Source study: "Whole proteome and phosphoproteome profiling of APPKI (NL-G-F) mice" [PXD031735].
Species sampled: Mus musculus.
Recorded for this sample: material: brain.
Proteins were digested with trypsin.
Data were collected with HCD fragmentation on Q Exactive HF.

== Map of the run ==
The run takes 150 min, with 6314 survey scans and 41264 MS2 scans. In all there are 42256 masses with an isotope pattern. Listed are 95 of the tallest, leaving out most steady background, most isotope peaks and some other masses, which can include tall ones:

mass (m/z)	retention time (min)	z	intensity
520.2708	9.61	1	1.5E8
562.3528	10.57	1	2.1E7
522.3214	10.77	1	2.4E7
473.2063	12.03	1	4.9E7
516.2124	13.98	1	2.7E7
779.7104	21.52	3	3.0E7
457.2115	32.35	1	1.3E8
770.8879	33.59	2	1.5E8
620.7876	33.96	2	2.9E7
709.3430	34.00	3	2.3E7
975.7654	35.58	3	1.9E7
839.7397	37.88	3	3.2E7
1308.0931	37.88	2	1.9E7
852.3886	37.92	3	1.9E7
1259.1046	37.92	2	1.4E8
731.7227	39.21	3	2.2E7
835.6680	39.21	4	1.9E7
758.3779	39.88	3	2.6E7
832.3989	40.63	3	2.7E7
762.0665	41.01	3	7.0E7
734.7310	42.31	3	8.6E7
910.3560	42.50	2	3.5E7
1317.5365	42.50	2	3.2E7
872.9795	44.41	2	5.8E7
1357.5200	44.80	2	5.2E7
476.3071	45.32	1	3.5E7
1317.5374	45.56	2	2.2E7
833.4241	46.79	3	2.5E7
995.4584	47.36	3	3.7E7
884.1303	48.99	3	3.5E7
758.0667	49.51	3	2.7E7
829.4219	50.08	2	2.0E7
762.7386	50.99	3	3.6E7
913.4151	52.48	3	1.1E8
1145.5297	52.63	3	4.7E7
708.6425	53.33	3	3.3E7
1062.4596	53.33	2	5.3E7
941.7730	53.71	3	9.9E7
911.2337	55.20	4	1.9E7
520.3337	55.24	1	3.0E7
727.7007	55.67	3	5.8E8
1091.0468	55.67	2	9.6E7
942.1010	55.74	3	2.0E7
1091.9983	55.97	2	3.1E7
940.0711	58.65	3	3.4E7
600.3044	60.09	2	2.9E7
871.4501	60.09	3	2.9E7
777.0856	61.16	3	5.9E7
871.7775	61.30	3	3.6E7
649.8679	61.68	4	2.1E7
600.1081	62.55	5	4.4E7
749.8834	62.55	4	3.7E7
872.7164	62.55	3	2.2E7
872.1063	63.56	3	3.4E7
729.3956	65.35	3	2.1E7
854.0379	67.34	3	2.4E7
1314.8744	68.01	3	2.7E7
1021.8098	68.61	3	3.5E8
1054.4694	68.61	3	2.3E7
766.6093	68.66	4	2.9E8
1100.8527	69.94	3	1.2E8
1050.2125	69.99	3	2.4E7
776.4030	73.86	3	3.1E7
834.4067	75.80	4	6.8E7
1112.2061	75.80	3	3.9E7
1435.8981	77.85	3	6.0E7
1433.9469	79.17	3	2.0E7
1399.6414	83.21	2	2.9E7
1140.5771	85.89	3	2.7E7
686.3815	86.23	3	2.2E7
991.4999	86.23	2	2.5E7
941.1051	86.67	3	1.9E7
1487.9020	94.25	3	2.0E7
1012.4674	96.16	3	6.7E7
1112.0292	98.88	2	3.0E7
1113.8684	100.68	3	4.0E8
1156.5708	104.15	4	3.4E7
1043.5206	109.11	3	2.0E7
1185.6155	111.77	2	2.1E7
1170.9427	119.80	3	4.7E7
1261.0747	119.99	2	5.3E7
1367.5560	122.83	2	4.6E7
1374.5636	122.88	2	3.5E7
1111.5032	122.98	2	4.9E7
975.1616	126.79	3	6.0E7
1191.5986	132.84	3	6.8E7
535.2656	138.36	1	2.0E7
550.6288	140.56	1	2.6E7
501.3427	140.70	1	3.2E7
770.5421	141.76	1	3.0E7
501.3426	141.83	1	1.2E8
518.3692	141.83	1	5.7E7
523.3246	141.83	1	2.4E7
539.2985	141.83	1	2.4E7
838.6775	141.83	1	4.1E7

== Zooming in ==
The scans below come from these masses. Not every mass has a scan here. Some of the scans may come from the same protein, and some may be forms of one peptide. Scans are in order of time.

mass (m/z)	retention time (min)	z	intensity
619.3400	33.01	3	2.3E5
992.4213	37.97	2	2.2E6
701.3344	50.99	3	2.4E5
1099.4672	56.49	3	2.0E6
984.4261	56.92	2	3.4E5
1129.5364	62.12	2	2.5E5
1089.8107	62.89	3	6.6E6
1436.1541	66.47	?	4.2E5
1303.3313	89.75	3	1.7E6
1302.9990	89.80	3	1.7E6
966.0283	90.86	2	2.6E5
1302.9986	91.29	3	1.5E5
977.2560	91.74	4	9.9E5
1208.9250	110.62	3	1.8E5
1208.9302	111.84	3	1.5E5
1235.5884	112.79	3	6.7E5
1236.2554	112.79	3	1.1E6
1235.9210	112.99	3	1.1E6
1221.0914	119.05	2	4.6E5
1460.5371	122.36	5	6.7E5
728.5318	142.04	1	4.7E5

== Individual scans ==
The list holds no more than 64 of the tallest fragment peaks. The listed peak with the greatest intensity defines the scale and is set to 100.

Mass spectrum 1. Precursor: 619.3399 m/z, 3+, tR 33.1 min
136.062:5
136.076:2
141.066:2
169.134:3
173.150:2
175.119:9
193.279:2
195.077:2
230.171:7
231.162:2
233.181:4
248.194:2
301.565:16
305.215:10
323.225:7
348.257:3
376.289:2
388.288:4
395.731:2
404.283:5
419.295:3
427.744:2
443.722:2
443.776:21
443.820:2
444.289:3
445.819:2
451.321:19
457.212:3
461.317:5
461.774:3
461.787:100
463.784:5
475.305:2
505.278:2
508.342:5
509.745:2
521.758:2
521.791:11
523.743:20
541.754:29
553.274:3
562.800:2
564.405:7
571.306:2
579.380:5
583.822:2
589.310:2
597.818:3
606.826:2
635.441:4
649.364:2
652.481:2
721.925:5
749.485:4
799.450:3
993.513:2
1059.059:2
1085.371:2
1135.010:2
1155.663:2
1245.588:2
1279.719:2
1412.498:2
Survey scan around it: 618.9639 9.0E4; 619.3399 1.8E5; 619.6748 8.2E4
Likeliest peptide: (tmtpro)-RPSGTS(ph)HNALK(tmtpro) (prob. 0.40) or (tmtpro)-RPS(ph)GTSHNALK(tmtpro) (prob. 0.35) or (tmtpro)-RPSGT(ph)SHNALK(tmtpro) (prob. 0.20)
These differ only in where the modification sits.
From: RIMS-binding protein 2 (Rimbp2, Q80U40)
Fragment assignments, assuming the first: 451.321 y1+, 564.405 y2+, 635.441 y3+, 749.485 y4+, 443.776 y5++, 461.317 b1+, 231.162 b1++, 649.364 y10-H3PO4++, 505.278 b7-H3PO4++, 597.818 b9-H3PO4++, 305.215 intact tag

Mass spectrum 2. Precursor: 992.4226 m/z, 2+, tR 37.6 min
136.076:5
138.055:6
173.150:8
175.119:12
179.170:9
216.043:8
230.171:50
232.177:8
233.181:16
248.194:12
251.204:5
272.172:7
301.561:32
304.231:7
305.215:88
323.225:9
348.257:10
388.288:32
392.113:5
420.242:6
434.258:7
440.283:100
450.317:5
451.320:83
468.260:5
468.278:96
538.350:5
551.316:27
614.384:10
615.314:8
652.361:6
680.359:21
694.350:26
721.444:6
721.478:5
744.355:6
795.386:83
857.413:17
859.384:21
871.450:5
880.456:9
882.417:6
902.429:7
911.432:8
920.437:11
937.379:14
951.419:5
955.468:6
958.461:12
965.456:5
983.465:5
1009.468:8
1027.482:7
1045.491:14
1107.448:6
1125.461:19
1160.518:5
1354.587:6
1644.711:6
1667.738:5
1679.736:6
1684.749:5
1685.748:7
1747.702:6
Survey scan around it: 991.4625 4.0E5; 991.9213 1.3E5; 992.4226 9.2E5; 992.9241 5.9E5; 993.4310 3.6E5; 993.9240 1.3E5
Likeliest peptide: (tmtpro)-YM(ox)EDS(ph)TYY(ph)K(tmtpro) (prob. 0.85) or (tmtpro)-YM(ox)EDS(ph)TY(ph)YK(tmtpro) (prob. 0.10)
These differ only in where the modification sits.
From: Focal adhesion kinase 1 (Ptk2, P34152)
Fragment assignments, assuming the first: 451.320 y1+, 694.350 y2+, 857.413 y3+, 958.461 y4+, 1125.461 y5+, 468.278 b1+, 615.314 b2+, 744.355 b3+, 859.384 b4+, 1027.482 y5-H3PO4+, 1107.448 y5-H2O+, 551.316 b2-CH4SO+, 680.359 b3-CH4SO+, 795.386 b4-CH4SO+, 440.283 a1+, 392.113 internal M(ox)ED, 136.076 imm Y, 216.043 imm Y(ph), 305.215 intact tag

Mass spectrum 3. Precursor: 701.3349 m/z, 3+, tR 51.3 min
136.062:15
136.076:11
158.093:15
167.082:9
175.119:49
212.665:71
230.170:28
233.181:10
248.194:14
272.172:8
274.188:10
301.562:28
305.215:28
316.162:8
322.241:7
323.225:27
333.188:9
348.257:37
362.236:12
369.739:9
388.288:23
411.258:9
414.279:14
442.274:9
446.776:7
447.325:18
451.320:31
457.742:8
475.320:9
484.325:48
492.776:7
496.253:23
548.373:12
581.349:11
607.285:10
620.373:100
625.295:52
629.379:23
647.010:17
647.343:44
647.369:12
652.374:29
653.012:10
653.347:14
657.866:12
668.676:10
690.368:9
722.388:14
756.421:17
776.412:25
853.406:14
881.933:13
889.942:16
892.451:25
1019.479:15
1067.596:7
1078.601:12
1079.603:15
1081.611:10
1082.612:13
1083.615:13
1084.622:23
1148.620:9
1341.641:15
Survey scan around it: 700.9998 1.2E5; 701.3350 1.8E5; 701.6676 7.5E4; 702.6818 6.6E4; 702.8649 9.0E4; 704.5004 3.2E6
Likeliest peptide: (tmtpro)-HRPAM(ox)APS(ph)IDEYTGR as its M+1 isotope (prob. 0.99)
From: RIMS-binding protein 2 (Rimbp2, Q80U40)
Fragment assignments: 175.119 y1+, 333.188 y3+, 496.253 y4+, 625.295 y5+, 853.406 y7+, 442.274 b1+, 492.776 b6++, 158.093 y1-NH3+, 316.162 y3-NH3+, 607.285 y5-H2O+, 1019.479 y9-H3PO4+, 581.349 b2-NH3+, 414.279 a1+, 136.076 imm Y, 305.215 intact tag

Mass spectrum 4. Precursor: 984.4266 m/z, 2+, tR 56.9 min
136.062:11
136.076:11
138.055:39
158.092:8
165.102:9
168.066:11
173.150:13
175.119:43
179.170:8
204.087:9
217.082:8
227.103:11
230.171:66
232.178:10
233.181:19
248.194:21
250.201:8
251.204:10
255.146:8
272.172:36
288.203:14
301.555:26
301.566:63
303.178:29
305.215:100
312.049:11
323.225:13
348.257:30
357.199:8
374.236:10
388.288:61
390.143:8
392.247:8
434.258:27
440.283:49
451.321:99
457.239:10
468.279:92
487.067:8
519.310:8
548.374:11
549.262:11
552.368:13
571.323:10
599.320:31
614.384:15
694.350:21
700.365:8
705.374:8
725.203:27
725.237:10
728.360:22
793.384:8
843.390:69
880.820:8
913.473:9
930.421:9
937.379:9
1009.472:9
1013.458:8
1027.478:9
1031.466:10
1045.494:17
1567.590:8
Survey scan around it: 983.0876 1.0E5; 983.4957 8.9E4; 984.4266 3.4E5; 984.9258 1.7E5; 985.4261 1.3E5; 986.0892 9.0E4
Against scan 2, this peptide measures about 15.99 Da lighter. The peaks in common include scan 2's b1+, y1+ and y2+. Moved by the same mass: that scan's b2+ to 599.320, b3+ to 728.360, b4+ to 843.390.
Likeliest peptide: (tmtpro)-YMEDSTY(ph)Y(ph)K(tmtpro) (prob. 0.55) or (tmtpro)-YMEDST(ph)Y(ph)YK(tmtpro) (prob. 0.25) or (tmtpro)-YMEDST(ph)YY(ph)K(tmtpro) (prob. 0.20)
These differ only in where the modification sits.
From: Focal adhesion kinase 1 (Ptk2, P34152)
Fragment assignments, assuming the first: 451.321 y1+, 694.350 y2+, 937.379 y3+, 468.279 b1+, 599.320 b2+, 728.360 b3+, 843.390 b4+, 930.421 b5+, 1031.466 b6+, 1013.458 b6-H2O+, 440.283 a1+, 571.323 a2+, 700.365 a3+, 136.076 imm Y, 305.215 intact tag

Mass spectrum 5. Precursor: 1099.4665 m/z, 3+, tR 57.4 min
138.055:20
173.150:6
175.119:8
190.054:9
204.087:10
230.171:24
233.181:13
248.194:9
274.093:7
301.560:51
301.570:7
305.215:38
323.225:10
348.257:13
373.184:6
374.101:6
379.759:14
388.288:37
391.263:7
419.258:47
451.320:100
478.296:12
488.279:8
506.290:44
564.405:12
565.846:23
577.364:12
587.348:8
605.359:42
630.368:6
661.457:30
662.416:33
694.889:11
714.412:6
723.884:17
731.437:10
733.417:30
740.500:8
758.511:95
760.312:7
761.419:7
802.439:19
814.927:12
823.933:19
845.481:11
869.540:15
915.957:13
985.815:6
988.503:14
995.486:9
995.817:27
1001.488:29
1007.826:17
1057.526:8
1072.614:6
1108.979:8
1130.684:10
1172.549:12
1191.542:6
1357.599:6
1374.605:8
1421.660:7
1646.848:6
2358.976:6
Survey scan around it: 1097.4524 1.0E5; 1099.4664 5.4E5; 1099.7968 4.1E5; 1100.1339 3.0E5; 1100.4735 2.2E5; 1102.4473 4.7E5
Likeliest peptide: (tmtpro)-NSVQS(ph)GES(ph)DS(ph)DEEEESREPPIK(tmtpro) (prob. 0.98)
From: E3 ubiquitin-protein ligase MYCBP2 (Mycbp2, Q7TPH6)
Fragment assignments: 451.320 y1+, 564.405 y2+, 661.457 y3+, 758.511 y4+, 379.759 y4++, 1130.684 y7+, 565.846 y7++, 630.368 y8++, 694.889 y9++, 1646.848 y11+, 823.933 y11++, 419.258 b1+, 506.290 b2+, 605.359 b3+, 733.417 b4+, 740.500 y4-H2O+, 869.540 y5-H2O+, 814.927 y11-H2O++, 915.957 y13-H3PO4++, 488.279 b2-H2O+, 587.348 b3-H2O+, 802.439 b5-H3PO4+, 988.503 b7-H3PO4+, 391.263 a1+, 478.296 a2+, 577.364 a3+, 373.184 internal ESR, 305.215 intact tag

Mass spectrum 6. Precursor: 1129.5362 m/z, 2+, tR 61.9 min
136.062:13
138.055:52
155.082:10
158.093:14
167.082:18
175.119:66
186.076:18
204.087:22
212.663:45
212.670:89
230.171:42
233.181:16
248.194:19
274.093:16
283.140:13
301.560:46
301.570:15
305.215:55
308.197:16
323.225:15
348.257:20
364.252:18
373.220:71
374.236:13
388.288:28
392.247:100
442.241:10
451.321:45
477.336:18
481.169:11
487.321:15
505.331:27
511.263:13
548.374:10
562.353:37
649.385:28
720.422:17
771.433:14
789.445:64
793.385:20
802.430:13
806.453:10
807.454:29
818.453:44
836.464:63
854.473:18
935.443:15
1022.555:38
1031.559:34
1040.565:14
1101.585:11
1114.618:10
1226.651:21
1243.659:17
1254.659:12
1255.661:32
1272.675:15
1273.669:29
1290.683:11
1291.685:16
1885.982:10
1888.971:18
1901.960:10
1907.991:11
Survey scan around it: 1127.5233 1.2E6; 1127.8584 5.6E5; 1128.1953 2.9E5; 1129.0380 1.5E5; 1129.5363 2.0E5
Likeliest peptide: (tmtpro)-SIGSAS(ph)PGPGQPPLSS(ph)PTR as its M+1 isotope (prob. 0.80) or (tmtpro)-SIGSASPGPGQPPLS(ph)S(ph)PTR as its M+1 isotope (prob. 0.15)
These differ only in where the modification sits.
From: Palmitoyltransferase ZDHHC5 (Zdhhc5, Q8VDZ4)
Fragment assignments, assuming the first: 175.119 y1+, 373.220 y3+, 392.247 b1+, 505.331 b2+, 562.353 b3+, 649.385 b4+, 720.422 b5+, 158.093 y1-NH3+, 442.241 y4-H3PO4+, 836.464 y8-H3PO4+, 1272.675 y13-H3PO4+, 487.321 b2-H2O+, 789.445 b6-H3PO4+, 1040.565 b9-H3PO4+, 364.252 a1+, 477.336 a2+, 283.140 internal PGQ, 308.197 internal PPL, 305.215 intact tag, 1273.669 y13-H3PO4+ M+1

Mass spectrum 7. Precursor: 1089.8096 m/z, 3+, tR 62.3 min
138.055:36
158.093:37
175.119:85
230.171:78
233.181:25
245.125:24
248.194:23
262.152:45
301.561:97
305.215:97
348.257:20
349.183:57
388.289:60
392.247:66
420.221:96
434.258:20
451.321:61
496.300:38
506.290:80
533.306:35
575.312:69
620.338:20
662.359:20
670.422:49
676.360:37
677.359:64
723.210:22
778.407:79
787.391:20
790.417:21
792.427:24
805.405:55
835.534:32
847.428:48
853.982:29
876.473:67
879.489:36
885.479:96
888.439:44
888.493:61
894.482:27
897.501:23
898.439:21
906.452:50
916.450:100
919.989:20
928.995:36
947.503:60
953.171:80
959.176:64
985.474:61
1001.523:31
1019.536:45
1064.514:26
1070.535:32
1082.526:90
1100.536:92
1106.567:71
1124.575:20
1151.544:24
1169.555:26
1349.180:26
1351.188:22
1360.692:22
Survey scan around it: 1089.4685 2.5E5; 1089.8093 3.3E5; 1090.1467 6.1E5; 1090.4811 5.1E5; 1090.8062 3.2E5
Likeliest peptide: (tmtpro)-SNS(ph)TETLSPAK(tmtpro)SPS(ph)S(ph)S(ph)TGSIASSR (prob. 0.35) or (tmtpro)-SNST(ph)ETLSPAK(tmtpro)SPS(ph)S(ph)S(ph)TGSIASSR (prob. 0.15) or (tmtpro)-SNS(ph)TETLSPAK(tmtpro)S(ph)PSS(ph)S(ph)TGSIASSR (prob. 0.10) or (tmtpro)-SNSTET(ph)LSPAK(tmtpro)SPS(ph)S(ph)S(ph)TGSIASSR (prob. 0.10) or anything else (prob. 0.30)
These differ only in where the modification sits.
From: Disintegrin and metalloproteinase domain-containing protein 22 (Adam22, Q9R1V6), if the peptide is right
Fragment assignments, assuming the first: 175.119 y1+, 262.152 y2+, 349.183 y3+, 420.221 y4+, 533.306 y5+, 620.338 y6+, 677.359 y7+, 778.407 y8+, 392.247 b1+, 506.290 b2+, 158.093 y1-NH3+, 245.125 y2-NH3+, 847.428 y9-H3PO4+, 575.312 b3-H3PO4+, 676.360 b4-H3PO4+, 805.405 b5-H3PO4+, 906.452 b6-H3PO4+, 1019.536 b7-H3PO4+, 1106.567 b8-H3PO4+, 853.982 b11-H3PO4++, 897.501 b12-H3PO4++, 305.215 intact tag

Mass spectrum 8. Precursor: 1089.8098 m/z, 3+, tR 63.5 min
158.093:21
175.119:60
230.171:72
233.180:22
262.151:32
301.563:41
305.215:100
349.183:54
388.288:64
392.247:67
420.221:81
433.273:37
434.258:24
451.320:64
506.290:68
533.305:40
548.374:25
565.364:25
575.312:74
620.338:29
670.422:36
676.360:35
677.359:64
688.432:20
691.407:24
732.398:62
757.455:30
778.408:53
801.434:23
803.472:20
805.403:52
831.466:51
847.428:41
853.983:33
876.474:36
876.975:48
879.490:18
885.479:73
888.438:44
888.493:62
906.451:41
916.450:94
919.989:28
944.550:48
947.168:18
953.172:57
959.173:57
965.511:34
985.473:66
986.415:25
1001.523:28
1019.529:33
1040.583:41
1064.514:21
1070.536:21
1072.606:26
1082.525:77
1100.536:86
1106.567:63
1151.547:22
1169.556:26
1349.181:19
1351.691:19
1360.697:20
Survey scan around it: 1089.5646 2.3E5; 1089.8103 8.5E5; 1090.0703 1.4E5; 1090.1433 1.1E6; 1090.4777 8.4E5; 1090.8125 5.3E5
Likeliest peptide: (tmtpro)-SNS(ph)TETLSPAK(tmtpro)S(ph)PSS(ph)S(ph)TGSIASSR (prob. 0.25) or (tmtpro)-SNS(ph)TETLSPAK(tmtpro)S(ph)PS(ph)SS(ph)TGSIASSR (prob. 0.20) or (tmtpro)-SNS(ph)TETLSPAK(tmtpro)SPS(ph)S(ph)S(ph)TGSIASSR (prob. 0.15) or (tmtpro)-SNST(ph)ETLSPAK(tmtpro)S(ph)PSS(ph)S(ph)TGSIASSR (prob. 0.10) or anything else (prob. 0.30)
These differ only in where the modification sits.
From: Disintegrin and metalloproteinase domain-containing protein 22 (Adam22, Q9R1V6), if the peptide is right
Fragment assignments, assuming the first: 175.119 y1+, 262.151 y2+, 349.183 y3+, 420.221 y4+, 533.305 y5+, 620.338 y6+, 677.359 y7+, 778.408 y8+, 392.247 b1+, 506.290 b2+, 158.093 y1-NH3+, 847.428 y9-H3PO4+, 575.312 b3-H3PO4+, 676.360 b4-H3PO4+, 805.403 b5-H3PO4+, 906.451 b6-H3PO4+, 986.415 b6-H2O+, 1019.529 b7-H3PO4+, 1106.567 b8-H3PO4+, 853.983 b11-H3PO4++, 688.432 internal SPAK(tmtpro), 305.215 intact tag

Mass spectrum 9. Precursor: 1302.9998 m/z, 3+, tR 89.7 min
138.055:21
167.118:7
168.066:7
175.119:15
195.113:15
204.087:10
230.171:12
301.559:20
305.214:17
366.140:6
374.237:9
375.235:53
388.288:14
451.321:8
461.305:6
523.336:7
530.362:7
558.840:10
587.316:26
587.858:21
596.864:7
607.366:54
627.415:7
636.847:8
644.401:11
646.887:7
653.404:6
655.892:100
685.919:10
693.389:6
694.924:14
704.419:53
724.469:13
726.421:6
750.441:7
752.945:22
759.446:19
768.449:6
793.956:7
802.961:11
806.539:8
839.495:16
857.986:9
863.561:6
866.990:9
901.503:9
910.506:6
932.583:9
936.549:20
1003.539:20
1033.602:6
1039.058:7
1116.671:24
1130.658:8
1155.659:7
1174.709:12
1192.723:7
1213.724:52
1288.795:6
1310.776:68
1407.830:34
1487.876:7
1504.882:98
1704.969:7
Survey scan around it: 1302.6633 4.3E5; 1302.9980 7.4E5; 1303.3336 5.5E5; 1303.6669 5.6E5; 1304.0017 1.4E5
Likeliest peptide: (tmtpro)-S(ph)K(tmtpro)GSLEITESQS(ph)ADAEPPPPPK(tmtpro)PDLSR as its M+1 isotope (prob. 0.45) or (tmtpro)-S(ph)K(tmtpro)GSLEITES(ph)QSADAEPPPPPK(tmtpro)PDLSR as its M+1 isotope (prob. 0.45) or (tmtpro)-S(ph)K(tmtpro)GSLEIT(ph)ESQSADAEPPPPPK(tmtpro)PDLSR as its M+1 isotope (prob. 0.05)
These differ only in where the modification sits.
From: Palmitoyltransferase ZDHHC5 (Zdhhc5, Q8VDZ4)
Fragment assignments, assuming the first: 175.119 y1+, 375.235 y3+, 587.316 y5+, 1116.671 y7+, 558.840 y7++, 1213.724 y8+, 607.366 y8++, 1310.776 y9+, 655.892 y9++, 1407.830 y10+, 704.419 y10++, 1504.882 y11+, 752.945 y11++, 1704.969 y13+, 910.506 y14++, 646.887 y9-H2O++, 806.539 b2-H3PO4+, 863.561 b3-H3PO4+, 1192.723 b6-H3PO4+, 596.864 b6-H3PO4++, 636.847 b6-H2O++, 653.404 b7-H3PO4++, 693.389 b7-H2O++, 768.449 b9-H3PO4++, 167.118 internal PP-CO, 195.113 internal PP, 530.362 internal PK(tmtpro), 627.415 internal PPK(tmtpro), 724.469 internal PPPK(tmtpro), 839.495 internal PPK(tmtpro)PD, 936.549 internal PPPK(tmtpro)PD, 305.214 intact tag

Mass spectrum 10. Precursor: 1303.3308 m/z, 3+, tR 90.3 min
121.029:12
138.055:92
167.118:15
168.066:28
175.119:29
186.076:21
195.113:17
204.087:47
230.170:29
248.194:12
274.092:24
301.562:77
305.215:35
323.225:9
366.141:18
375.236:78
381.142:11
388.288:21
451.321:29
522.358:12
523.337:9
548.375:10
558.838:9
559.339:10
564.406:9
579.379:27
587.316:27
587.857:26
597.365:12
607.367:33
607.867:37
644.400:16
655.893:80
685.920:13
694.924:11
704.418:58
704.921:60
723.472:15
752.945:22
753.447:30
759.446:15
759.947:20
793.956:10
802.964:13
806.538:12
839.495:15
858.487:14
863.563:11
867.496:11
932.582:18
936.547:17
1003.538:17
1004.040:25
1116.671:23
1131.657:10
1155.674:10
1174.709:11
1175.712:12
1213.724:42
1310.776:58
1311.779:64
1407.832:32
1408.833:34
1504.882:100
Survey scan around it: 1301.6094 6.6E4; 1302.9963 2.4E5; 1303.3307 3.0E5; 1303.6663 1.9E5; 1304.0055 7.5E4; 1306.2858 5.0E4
Likeliest peptide: (tmtpro)-S(ph)K(tmtpro)GS(ph)LEITESQSADAEPPPPPK(tmtpro)PDLSR as its M+2 isotope (prob. 0.25) or (tmtpro)-S(ph)K(tmtpro)GSLEITES(ph)QSADAEPPPPPK(tmtpro)PDLSR as its M+2 isotope (prob. 0.20) or (tmtpro)-S(ph)K(tmtpro)GSLEITESQS(ph)ADAEPPPPPK(tmtpro)PDLSR as its M+2 isotope (prob. 0.15) or (tmtpro)-S(ph)K(tmtpro)GSLEIT(ph)ESQSADAEPPPPPK(tmtpro)PDLSR as its M+2 isotope (prob. 0.15) or anything else (prob. 0.25)
These differ only in where the modification sits.
From: Palmitoyltransferase ZDHHC5 (Zdhhc5, Q8VDZ4), if the peptide is right
Fragment assignments, assuming the first: 175.119 y1+, 375.236 y3+, 587.316 y5+, 1116.671 y7+, 558.838 y7++, 1213.724 y8+, 607.367 y8++, 1310.776 y9+, 655.893 y9++, 1407.832 y10+, 704.418 y10++, 1504.882 y11+, 752.945 y11++, 806.538 b2-H3PO4+, 863.563 b3-H3PO4+, 839.495 internal PPK(tmtpro)PD, 936.547 internal PPPK(tmtpro)PD, 305.215 intact tag, 559.339 y7++ M+1, 607.867 y8++ M+1, 704.921 y10++ M+1, 753.447 y11++ M+1, 1311.779 y9+ M+1, 1408.833 y10+ M+1

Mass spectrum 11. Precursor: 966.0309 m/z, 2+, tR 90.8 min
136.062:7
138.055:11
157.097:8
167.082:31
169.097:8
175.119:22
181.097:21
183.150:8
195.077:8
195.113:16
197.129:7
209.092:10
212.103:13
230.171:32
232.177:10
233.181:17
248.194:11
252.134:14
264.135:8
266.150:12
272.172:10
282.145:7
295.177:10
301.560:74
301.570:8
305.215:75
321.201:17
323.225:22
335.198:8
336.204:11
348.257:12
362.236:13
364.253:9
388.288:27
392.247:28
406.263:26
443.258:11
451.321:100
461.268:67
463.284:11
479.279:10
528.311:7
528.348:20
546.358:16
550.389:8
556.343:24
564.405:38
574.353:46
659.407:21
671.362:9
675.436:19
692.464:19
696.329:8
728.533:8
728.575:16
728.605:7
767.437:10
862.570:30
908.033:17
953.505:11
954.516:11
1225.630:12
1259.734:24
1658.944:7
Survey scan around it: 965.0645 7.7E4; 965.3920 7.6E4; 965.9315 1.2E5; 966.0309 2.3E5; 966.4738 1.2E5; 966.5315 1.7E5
Likeliest peptide: (tmtpro)-SS(ph)LPNGEGLQLK(tmtpro) (prob. 0.98)
From: Protein phosphatase 1H (Ppm1h, Q3UYC0)
Fragment assignments: 451.321 y1+, 564.405 y2+, 692.464 y3+, 862.570 y5+, 1259.734 y9+, 392.247 b1+, 675.436 y3-NH3+, 461.268 b2-H3PO4+, 574.353 b3-H3PO4+, 364.253 a1+, 305.215 intact tag

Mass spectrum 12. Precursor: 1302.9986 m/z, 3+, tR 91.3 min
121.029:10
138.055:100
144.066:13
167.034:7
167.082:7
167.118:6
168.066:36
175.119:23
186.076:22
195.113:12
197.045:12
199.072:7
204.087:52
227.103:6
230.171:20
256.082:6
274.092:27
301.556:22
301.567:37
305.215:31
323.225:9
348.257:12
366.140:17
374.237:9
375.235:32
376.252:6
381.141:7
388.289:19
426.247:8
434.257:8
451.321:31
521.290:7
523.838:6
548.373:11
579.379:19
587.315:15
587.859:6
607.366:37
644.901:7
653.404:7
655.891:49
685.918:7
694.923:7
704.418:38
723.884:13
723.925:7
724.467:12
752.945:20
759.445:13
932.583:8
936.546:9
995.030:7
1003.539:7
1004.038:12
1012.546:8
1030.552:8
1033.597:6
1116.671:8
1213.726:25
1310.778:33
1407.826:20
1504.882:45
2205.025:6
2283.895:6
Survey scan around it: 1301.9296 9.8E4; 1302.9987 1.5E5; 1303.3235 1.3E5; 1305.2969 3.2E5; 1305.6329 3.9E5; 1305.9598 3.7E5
Likeliest peptide: (tmtpro)-S(ph)K(tmtpro)GSLEITES(ph)QSADAEPPPPPK(tmtpro)PDLSR as its M+1 isotope (prob. 0.30) or (tmtpro)-S(ph)K(tmtpro)GSLEITESQS(ph)ADAEPPPPPK(tmtpro)PDLSR as its M+1 isotope (prob. 0.20) or (tmtpro)-S(ph)K(tmtpro)GSLEIT(ph)ESQSADAEPPPPPK(tmtpro)PDLSR as its M+1 isotope (prob. 0.20) or (tmtpro)-S(ph)K(tmtpro)GS(ph)LEITESQSADAEPPPPPK(tmtpro)PDLSR as its M+1 isotope (prob. 0.10) or anything else (prob. 0.20)
These differ only in where the modification sits.
From: Palmitoyltransferase ZDHHC5 (Zdhhc5, Q8VDZ4)
Fragment assignments, assuming the first: 175.119 y1+, 375.235 y3+, 587.315 y5+, 1116.671 y7+, 1213.726 y8+, 607.366 y8++, 1310.778 y9+, 655.891 y9++, 1407.826 y10+, 704.418 y10++, 1504.882 y11+, 752.945 y11++, 1030.552 b4-H2O+, 653.404 b7-H3PO4++, 724.467 internal PPPK(tmtpro), 936.546 internal PPPK(tmtpro)PD, 305.215 intact tag

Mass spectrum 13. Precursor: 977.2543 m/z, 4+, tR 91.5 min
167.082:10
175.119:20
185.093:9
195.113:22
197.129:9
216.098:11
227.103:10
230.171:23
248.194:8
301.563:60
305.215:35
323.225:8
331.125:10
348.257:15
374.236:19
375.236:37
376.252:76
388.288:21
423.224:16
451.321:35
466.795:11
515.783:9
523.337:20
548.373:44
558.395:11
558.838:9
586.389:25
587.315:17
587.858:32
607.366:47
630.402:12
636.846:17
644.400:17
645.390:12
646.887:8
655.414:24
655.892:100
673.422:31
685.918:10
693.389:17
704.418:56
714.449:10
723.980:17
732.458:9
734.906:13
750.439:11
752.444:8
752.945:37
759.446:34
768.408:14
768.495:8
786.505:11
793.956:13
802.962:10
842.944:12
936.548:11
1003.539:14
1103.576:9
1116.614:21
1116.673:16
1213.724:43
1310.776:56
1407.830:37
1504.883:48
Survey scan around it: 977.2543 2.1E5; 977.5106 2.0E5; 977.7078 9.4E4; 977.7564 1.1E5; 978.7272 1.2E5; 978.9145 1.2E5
Likeliest peptide: (tmtpro)-S(ph)K(tmtpro)GS(ph)LEITESQSADAEPPPPPK(tmtpro)PDLSR (prob. 0.90)
From: Palmitoyltransferase ZDHHC5 (Zdhhc5, Q8VDZ4)
Fragment assignments: 175.119 y1+, 375.236 y3+, 587.315 y5+, 1116.673 y7+, 558.838 y7++, 1213.724 y8+, 607.366 y8++, 1310.776 y9+, 655.892 y9++, 1407.830 y10+, 704.418 y10++, 1504.883 y11+, 752.945 y11++, 646.887 y9-H2O++, 515.783 b4-H3PO4++, 636.846 b6-H3PO4++, 693.389 b7-H3PO4++, 645.390 internal K(tmtpro)PD, 936.548 internal PPPK(tmtpro)PD, 305.215 intact tag

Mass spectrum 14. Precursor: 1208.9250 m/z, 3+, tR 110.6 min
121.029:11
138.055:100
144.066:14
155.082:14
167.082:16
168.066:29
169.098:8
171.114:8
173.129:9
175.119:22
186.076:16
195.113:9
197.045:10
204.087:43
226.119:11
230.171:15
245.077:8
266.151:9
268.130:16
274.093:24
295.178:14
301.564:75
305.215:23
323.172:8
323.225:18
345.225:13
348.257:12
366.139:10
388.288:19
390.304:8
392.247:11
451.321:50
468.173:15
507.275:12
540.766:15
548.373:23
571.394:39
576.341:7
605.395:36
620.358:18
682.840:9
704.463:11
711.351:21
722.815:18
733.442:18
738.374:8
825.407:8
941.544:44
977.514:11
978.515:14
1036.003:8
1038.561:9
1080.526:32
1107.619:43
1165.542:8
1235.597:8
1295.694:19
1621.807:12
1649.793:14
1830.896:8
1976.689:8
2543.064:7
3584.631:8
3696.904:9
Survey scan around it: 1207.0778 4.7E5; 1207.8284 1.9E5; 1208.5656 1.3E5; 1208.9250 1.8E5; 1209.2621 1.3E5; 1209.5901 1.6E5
Likeliest peptide: (tmtpro)-RDTSSNDINGGVEPTPSTVSTPS(ph)PSADLLGLR (prob. 0.85) or anything else (prob. 0.15)
From: AP-2 complex subunit alpha-1 (Ap2a1, P17426)
Fragment assignments: 175.119 y1+, 345.225 y3+, 571.394 y5+, 941.544 y9+, 576.341 b2+, 1080.526 b7+, 540.766 b7++, 682.840 b10++, 711.351 b11++, 1649.793 b13+, 825.407 b13++, 1107.619 y11-H3PO4+, 1295.694 y13-H3PO4+, 1830.896 b15-NH3+, 1621.807 a13+, 305.215 intact tag

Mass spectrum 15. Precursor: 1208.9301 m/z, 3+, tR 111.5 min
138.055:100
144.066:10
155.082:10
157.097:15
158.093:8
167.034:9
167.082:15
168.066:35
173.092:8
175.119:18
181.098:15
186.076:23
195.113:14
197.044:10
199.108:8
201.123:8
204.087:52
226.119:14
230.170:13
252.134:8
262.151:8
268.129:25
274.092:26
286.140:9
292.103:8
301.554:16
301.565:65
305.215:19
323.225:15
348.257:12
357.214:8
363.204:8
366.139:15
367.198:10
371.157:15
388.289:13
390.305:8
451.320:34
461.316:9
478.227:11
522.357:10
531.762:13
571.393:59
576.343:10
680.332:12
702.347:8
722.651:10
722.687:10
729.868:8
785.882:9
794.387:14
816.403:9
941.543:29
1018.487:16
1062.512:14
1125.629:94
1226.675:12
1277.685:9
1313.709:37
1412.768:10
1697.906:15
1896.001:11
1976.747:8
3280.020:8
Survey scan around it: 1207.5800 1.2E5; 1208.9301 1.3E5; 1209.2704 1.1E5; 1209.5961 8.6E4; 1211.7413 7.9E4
Likeliest peptide: (tmtpro)-RDTSS(ph)NDINGGVEPTPSTVSTPSPSADLLGLR (prob. 0.40) or (tmtpro)-RDTS(ph)SNDINGGVEPTPSTVSTPSPSADLLGLR (prob. 0.35) or (tmtpro)-RDT(ph)SSNDINGGVEPTPSTVSTPSPSADLLGLR (prob. 0.20)
These differ only in where the modification sits.
From: AP-2 complex subunit alpha-1 (Ap2a1, P17426)
Fragment assignments, assuming the first: 175.119 y1+, 571.393 y5+, 941.543 y9+, 1125.629 y11+, 1226.675 y12+, 1313.709 y13+, 1412.768 y14+, 1697.906 y17+, 1896.001 y19+, 461.316 b1+, 576.343 b2+, 158.093 y1-NH3+, 1062.512 b7-H3PO4+, 531.762 b7-H3PO4++, 702.347 b11-H3PO4++, 816.403 b13-H3PO4++, 268.129 internal GVE-H2O, 286.140 internal GVE, 371.157 internal PSAD, 305.215 intact tag

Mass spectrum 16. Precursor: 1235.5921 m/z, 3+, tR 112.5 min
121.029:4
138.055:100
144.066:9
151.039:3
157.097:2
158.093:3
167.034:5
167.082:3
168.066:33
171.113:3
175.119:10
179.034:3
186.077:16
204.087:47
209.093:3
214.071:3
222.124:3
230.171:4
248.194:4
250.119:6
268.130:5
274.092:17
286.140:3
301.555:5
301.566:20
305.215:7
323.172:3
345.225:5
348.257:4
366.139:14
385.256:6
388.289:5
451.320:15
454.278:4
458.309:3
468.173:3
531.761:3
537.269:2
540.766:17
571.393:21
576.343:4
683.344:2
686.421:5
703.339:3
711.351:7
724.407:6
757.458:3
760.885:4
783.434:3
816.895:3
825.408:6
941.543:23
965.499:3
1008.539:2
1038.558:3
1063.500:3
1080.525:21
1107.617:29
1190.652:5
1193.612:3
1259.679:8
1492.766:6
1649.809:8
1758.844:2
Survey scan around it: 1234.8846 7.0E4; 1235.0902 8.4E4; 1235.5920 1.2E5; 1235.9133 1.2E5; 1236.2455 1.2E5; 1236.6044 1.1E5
Likeliest peptide: (tmtpro)-RDTSSNDINGGVEPTPSTVST(ph)PS(ph)PSADLLGLR (prob. 0.35) or (tmtpro)-RDTSSNDINGGVEPT(ph)PSTVSTPS(ph)PSADLLGLR (prob. 0.25) or (tmtpro)-RDTSSNDINGGVEPTPS(ph)TVSTPS(ph)PSADLLGLR (prob. 0.10) or (tmtpro)-RDTSSNDINGGVEPTPST(ph)VSTPS(ph)PSADLLGLR (prob. 0.05) or anything else (prob. 0.25)
These differ only in where the modification sits.
From: AP-2 complex subunit alpha-1 (Ap2a1, P17426), if the peptide is right
Fragment assignments, assuming the first: 175.119 y1+, 345.225 y3+, 458.309 y4+, 571.393 y5+, 686.421 y6+, 757.458 y7+, 941.543 y9+, 576.343 b2+, 965.499 b6+, 1080.525 b7+, 540.766 b7++, 1193.612 b8+, 711.351 b11++, 760.885 b12++, 1649.809 b13+, 825.408 b13++, 158.093 y1-NH3+, 1107.617 y11-H3PO4+, 1063.500 b7-NH3+, 531.761 b7-H2O++, 816.895 b13-NH3++, 268.130 internal GVE-H2O, 286.140 internal GVE, 305.215 intact tag

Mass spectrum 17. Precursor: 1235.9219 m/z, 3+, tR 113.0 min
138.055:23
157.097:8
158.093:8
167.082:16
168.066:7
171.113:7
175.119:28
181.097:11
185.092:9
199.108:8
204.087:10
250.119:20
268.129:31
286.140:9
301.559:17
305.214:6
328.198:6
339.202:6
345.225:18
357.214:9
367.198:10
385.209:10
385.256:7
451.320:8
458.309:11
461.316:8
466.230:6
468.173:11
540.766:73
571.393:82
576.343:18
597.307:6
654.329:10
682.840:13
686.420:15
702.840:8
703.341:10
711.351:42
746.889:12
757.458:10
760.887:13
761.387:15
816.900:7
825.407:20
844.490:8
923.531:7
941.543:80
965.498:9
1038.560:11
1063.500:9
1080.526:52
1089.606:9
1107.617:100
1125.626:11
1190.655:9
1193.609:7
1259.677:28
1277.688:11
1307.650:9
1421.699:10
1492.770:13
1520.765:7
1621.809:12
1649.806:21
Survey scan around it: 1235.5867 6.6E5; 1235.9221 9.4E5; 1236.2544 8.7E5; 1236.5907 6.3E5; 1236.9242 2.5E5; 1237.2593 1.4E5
Likeliest peptide: (tmtpro)-RDTSSNDINGGVEPTPSTVST(ph)PS(ph)PSADLLGLR as its M+1 isotope (prob. 0.50) or (tmtpro)-RDTSSNDINGGVEPT(ph)PSTVSTPS(ph)PSADLLGLR as its M+1 isotope (prob. 0.10) or (tmtpro)-RDTSSNDINGGVEPTPSTVS(ph)TPS(ph)PSADLLGLR as its M+1 isotope (prob. 0.10) or (tmtpro)-RDTSSNDINGGVEPTPS(ph)TVSTPS(ph)PSADLLGLR as its M+1 isotope (prob. 0.05) or anything else (prob. 0.25)
These differ only in where the modification sits.
From: AP-2 complex subunit alpha-1 (Ap2a1, P17426), if the peptide is right
Fragment assignments, assuming the first: 175.119 y1+, 345.225 y3+, 458.309 y4+, 571.393 y5+, 686.420 y6+, 757.458 y7+, 844.490 y8+, 941.543 y9+, 461.316 b1+, 576.343 b2+, 339.202 b3++, 965.498 b6+, 1080.526 b7+, 540.766 b7++, 1193.609 b8+, 597.307 b8++, 1307.650 b9+, 654.329 b9++, 682.840 b10++, 1421.699 b11+, 711.351 b11++, 1520.765 b12+, 760.887 b12++, 1649.806 b13+, 825.407 b13++, 158.093 y1-NH3+, 328.198 y3-NH3+, 923.531 y9-H2O+, 1107.617 y11-H3PO4+, 1063.500 b7-NH3+, 702.840 b11-NH3++, 816.900 b13-NH3++, 1492.770 a12+, 1621.809 a13+, 157.097 internal GV, 167.082 internal PS-H2O, 171.113 internal LG, 181.097 internal PT-H2O, 185.092 internal PS, 199.108 internal PT, 268.129 internal GVE-H2O, 286.140 internal GVE, 385.209 internal PSTV, 305.214 intact tag, 703.341 b11-NH3++ M+1, 761.387 b12++ M+1

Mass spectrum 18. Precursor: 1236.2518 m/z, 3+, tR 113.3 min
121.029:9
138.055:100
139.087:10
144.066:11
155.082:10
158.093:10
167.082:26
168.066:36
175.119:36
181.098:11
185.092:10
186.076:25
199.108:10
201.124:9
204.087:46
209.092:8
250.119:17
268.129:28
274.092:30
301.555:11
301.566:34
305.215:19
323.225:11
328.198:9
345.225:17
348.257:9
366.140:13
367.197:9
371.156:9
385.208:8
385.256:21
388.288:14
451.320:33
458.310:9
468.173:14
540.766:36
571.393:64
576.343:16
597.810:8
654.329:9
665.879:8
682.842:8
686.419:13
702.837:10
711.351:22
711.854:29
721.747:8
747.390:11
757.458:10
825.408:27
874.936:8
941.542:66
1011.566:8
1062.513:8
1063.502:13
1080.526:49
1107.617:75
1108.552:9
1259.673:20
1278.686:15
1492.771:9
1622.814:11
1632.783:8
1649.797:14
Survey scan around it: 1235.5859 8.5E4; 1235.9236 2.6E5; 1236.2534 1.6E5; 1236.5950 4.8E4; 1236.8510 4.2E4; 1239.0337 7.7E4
Likeliest peptide: (tmtpro)-RDTSSNDINGGVEPTPSTVST(ph)PS(ph)PSADLLGLR as its M+2 isotope (prob. 0.50) or (tmtpro)-RDTSSNDINGGVEPT(ph)PSTVSTPS(ph)PSADLLGLR as its M+2 isotope (prob. 0.15) or (tmtpro)-RDTSSNDINGGVEPTPS(ph)TVSTPS(ph)PSADLLGLR as its M+2 isotope (prob. 0.10) or (tmtpro)-RDTSSNDINGGVEPTPSTVS(ph)TPS(ph)PSADLLGLR as its M+2 isotope (prob. 0.10) or anything else (prob. 0.15)
These differ only in where the modification sits.
From: AP-2 complex subunit alpha-1 (Ap2a1, P17426), if the peptide is right
Fragment assignments, assuming the first: 175.119 y1+, 345.225 y3+, 458.310 y4+, 571.393 y5+, 686.419 y6+, 757.458 y7+, 941.542 y9+, 576.343 b2+, 1080.526 b7+, 540.766 b7++, 654.329 b9++, 682.842 b10++, 711.351 b11++, 1649.797 b13+, 825.408 b13++, 158.093 y1-NH3+, 328.198 y3-NH3+, 1107.617 y11-H3PO4+, 747.390 b4-NH3+, 1062.513 b7-H2O+, 1063.502 b7-NH3+, 702.837 b11-NH3++, 1632.783 b13-NH3+, 167.082 internal PS-H2O, 181.098 internal PT-H2O, 185.092 internal PS, 199.108 internal PT, 201.124 internal TV, 371.156 internal PSAD, 385.208 internal PSTV, 305.215 intact tag, 711.854 b11++ M+1

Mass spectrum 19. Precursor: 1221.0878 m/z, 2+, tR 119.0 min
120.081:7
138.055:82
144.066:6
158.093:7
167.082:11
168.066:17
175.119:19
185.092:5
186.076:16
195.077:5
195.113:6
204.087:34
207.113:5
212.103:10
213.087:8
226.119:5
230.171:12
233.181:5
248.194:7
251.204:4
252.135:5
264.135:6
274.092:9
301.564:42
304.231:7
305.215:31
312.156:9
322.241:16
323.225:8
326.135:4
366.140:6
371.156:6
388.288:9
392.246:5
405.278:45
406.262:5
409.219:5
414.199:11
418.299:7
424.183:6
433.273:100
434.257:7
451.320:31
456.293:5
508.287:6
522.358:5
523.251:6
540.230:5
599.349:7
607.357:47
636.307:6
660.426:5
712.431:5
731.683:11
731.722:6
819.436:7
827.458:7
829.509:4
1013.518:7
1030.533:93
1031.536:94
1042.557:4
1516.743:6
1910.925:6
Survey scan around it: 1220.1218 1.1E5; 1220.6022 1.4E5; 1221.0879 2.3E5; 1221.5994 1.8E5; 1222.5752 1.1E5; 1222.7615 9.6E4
Likeliest peptide: unassigned

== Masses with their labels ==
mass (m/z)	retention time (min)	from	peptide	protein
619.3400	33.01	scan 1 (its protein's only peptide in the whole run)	(tmtpro)-RPSGTS(ph)HNALK(tmtpro) (site uncertain)	Rimbp2 (rests on one peptide)
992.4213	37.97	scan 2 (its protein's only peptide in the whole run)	(tmtpro)-YM(ox)EDS(ph)TYY(ph)K(tmtpro) (site uncertain)	Ptk2 (rests on one peptide)
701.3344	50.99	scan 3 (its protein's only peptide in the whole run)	(tmtpro)-HRPAM(ox)APS(ph)IDEYTGR as its M+1 isotope	Rimbp2 (rests on one peptide)
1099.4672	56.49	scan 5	(tmtpro)-NSVQS(ph)GES(ph)DS(ph)DEEEESREPPIK(tmtpro)	Mycbp2
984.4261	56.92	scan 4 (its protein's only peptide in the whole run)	(tmtpro)-YMEDSTY(ph)Y(ph)K(tmtpro) (site uncertain)	Ptk2 (rests on one peptide)
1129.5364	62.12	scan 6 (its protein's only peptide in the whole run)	(tmtpro)-SIGSAS(ph)PGPGQPPLSS(ph)PTR as its M+1 isotope (site uncertain)	Zdhhc5 (rests on one peptide)
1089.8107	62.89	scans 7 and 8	(tmtpro)-SNS(ph)TETLSPAK(tmtpro)SPS(ph)S(ph)S(ph)TGSIASSR (only a guess)	Adam22, if the peptide is right
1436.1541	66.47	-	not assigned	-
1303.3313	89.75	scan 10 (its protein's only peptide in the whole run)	(tmtpro)-S(ph)K(tmtpro)GS(ph)LEITESQSADAEPPPPPK(tmtpro)PDLSR as its M+2 isotope (only a guess)	Zdhhc5, if the peptide is right (rests on one peptide)
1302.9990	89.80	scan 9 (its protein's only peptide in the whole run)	(tmtpro)-S(ph)K(tmtpro)GSLEITESQS(ph)ADAEPPPPPK(tmtpro)PDLSR as its M+1 isotope (site uncertain)	Zdhhc5 (rests on one peptide)
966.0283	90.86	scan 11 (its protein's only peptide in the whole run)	(tmtpro)-SS(ph)LPNGEGLQLK(tmtpro)	Ppm1h (rests on one peptide)
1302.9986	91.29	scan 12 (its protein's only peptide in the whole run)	(tmtpro)-S(ph)K(tmtpro)GSLEITES(ph)QSADAEPPPPPK(tmtpro)PDLSR as its M+1 isotope (site uncertain)	Zdhhc5 (rests on one peptide)
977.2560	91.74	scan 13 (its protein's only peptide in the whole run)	(tmtpro)-S(ph)K(tmtpro)GS(ph)LEITESQSADAEPPPPPK(tmtpro)PDLSR	Zdhhc5 (rests on one peptide)
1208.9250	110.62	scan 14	(tmtpro)-RDTSSNDINGGVEPTPSTVSTPS(ph)PSADLLGLR	Ap2a1
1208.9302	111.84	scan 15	(tmtpro)-RDTSS(ph)NDINGGVEPTPSTVSTPSPSADLLGLR (site uncertain)	Ap2a1
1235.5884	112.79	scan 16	(tmtpro)-RDTSSNDINGGVEPTPSTVST(ph)PS(ph)PSADLLGLR (only a guess)	Ap2a1, if the peptide is right
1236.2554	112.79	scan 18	(tmtpro)-RDTSSNDINGGVEPTPSTVST(ph)PS(ph)PSADLLGLR as its M+2 isotope (only a guess)	Ap2a1, if the peptide is right
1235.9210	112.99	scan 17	(tmtpro)-RDTSSNDINGGVEPTPSTVST(ph)PS(ph)PSADLLGLR as its M+1 isotope (uncertain)	Ap2a1, if the peptide is right
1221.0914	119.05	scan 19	not assigned	-
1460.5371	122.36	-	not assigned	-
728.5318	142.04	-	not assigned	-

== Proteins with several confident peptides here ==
- Scans 1 and 3: 2 peptides of RIMS-binding protein 2 (Rimbp2, Q80U40). These scans cover residues 793-803 and 834-848 of its 1072 residues.
- Scans 6, 9, 12 and 13: 2 peptides of Palmitoyltransferase ZDHHC5 (Zdhhc5, Q8VDZ4). These scans cover residues 296-322 and 679-697 of its 715 residues. Scan 10 may belong here too.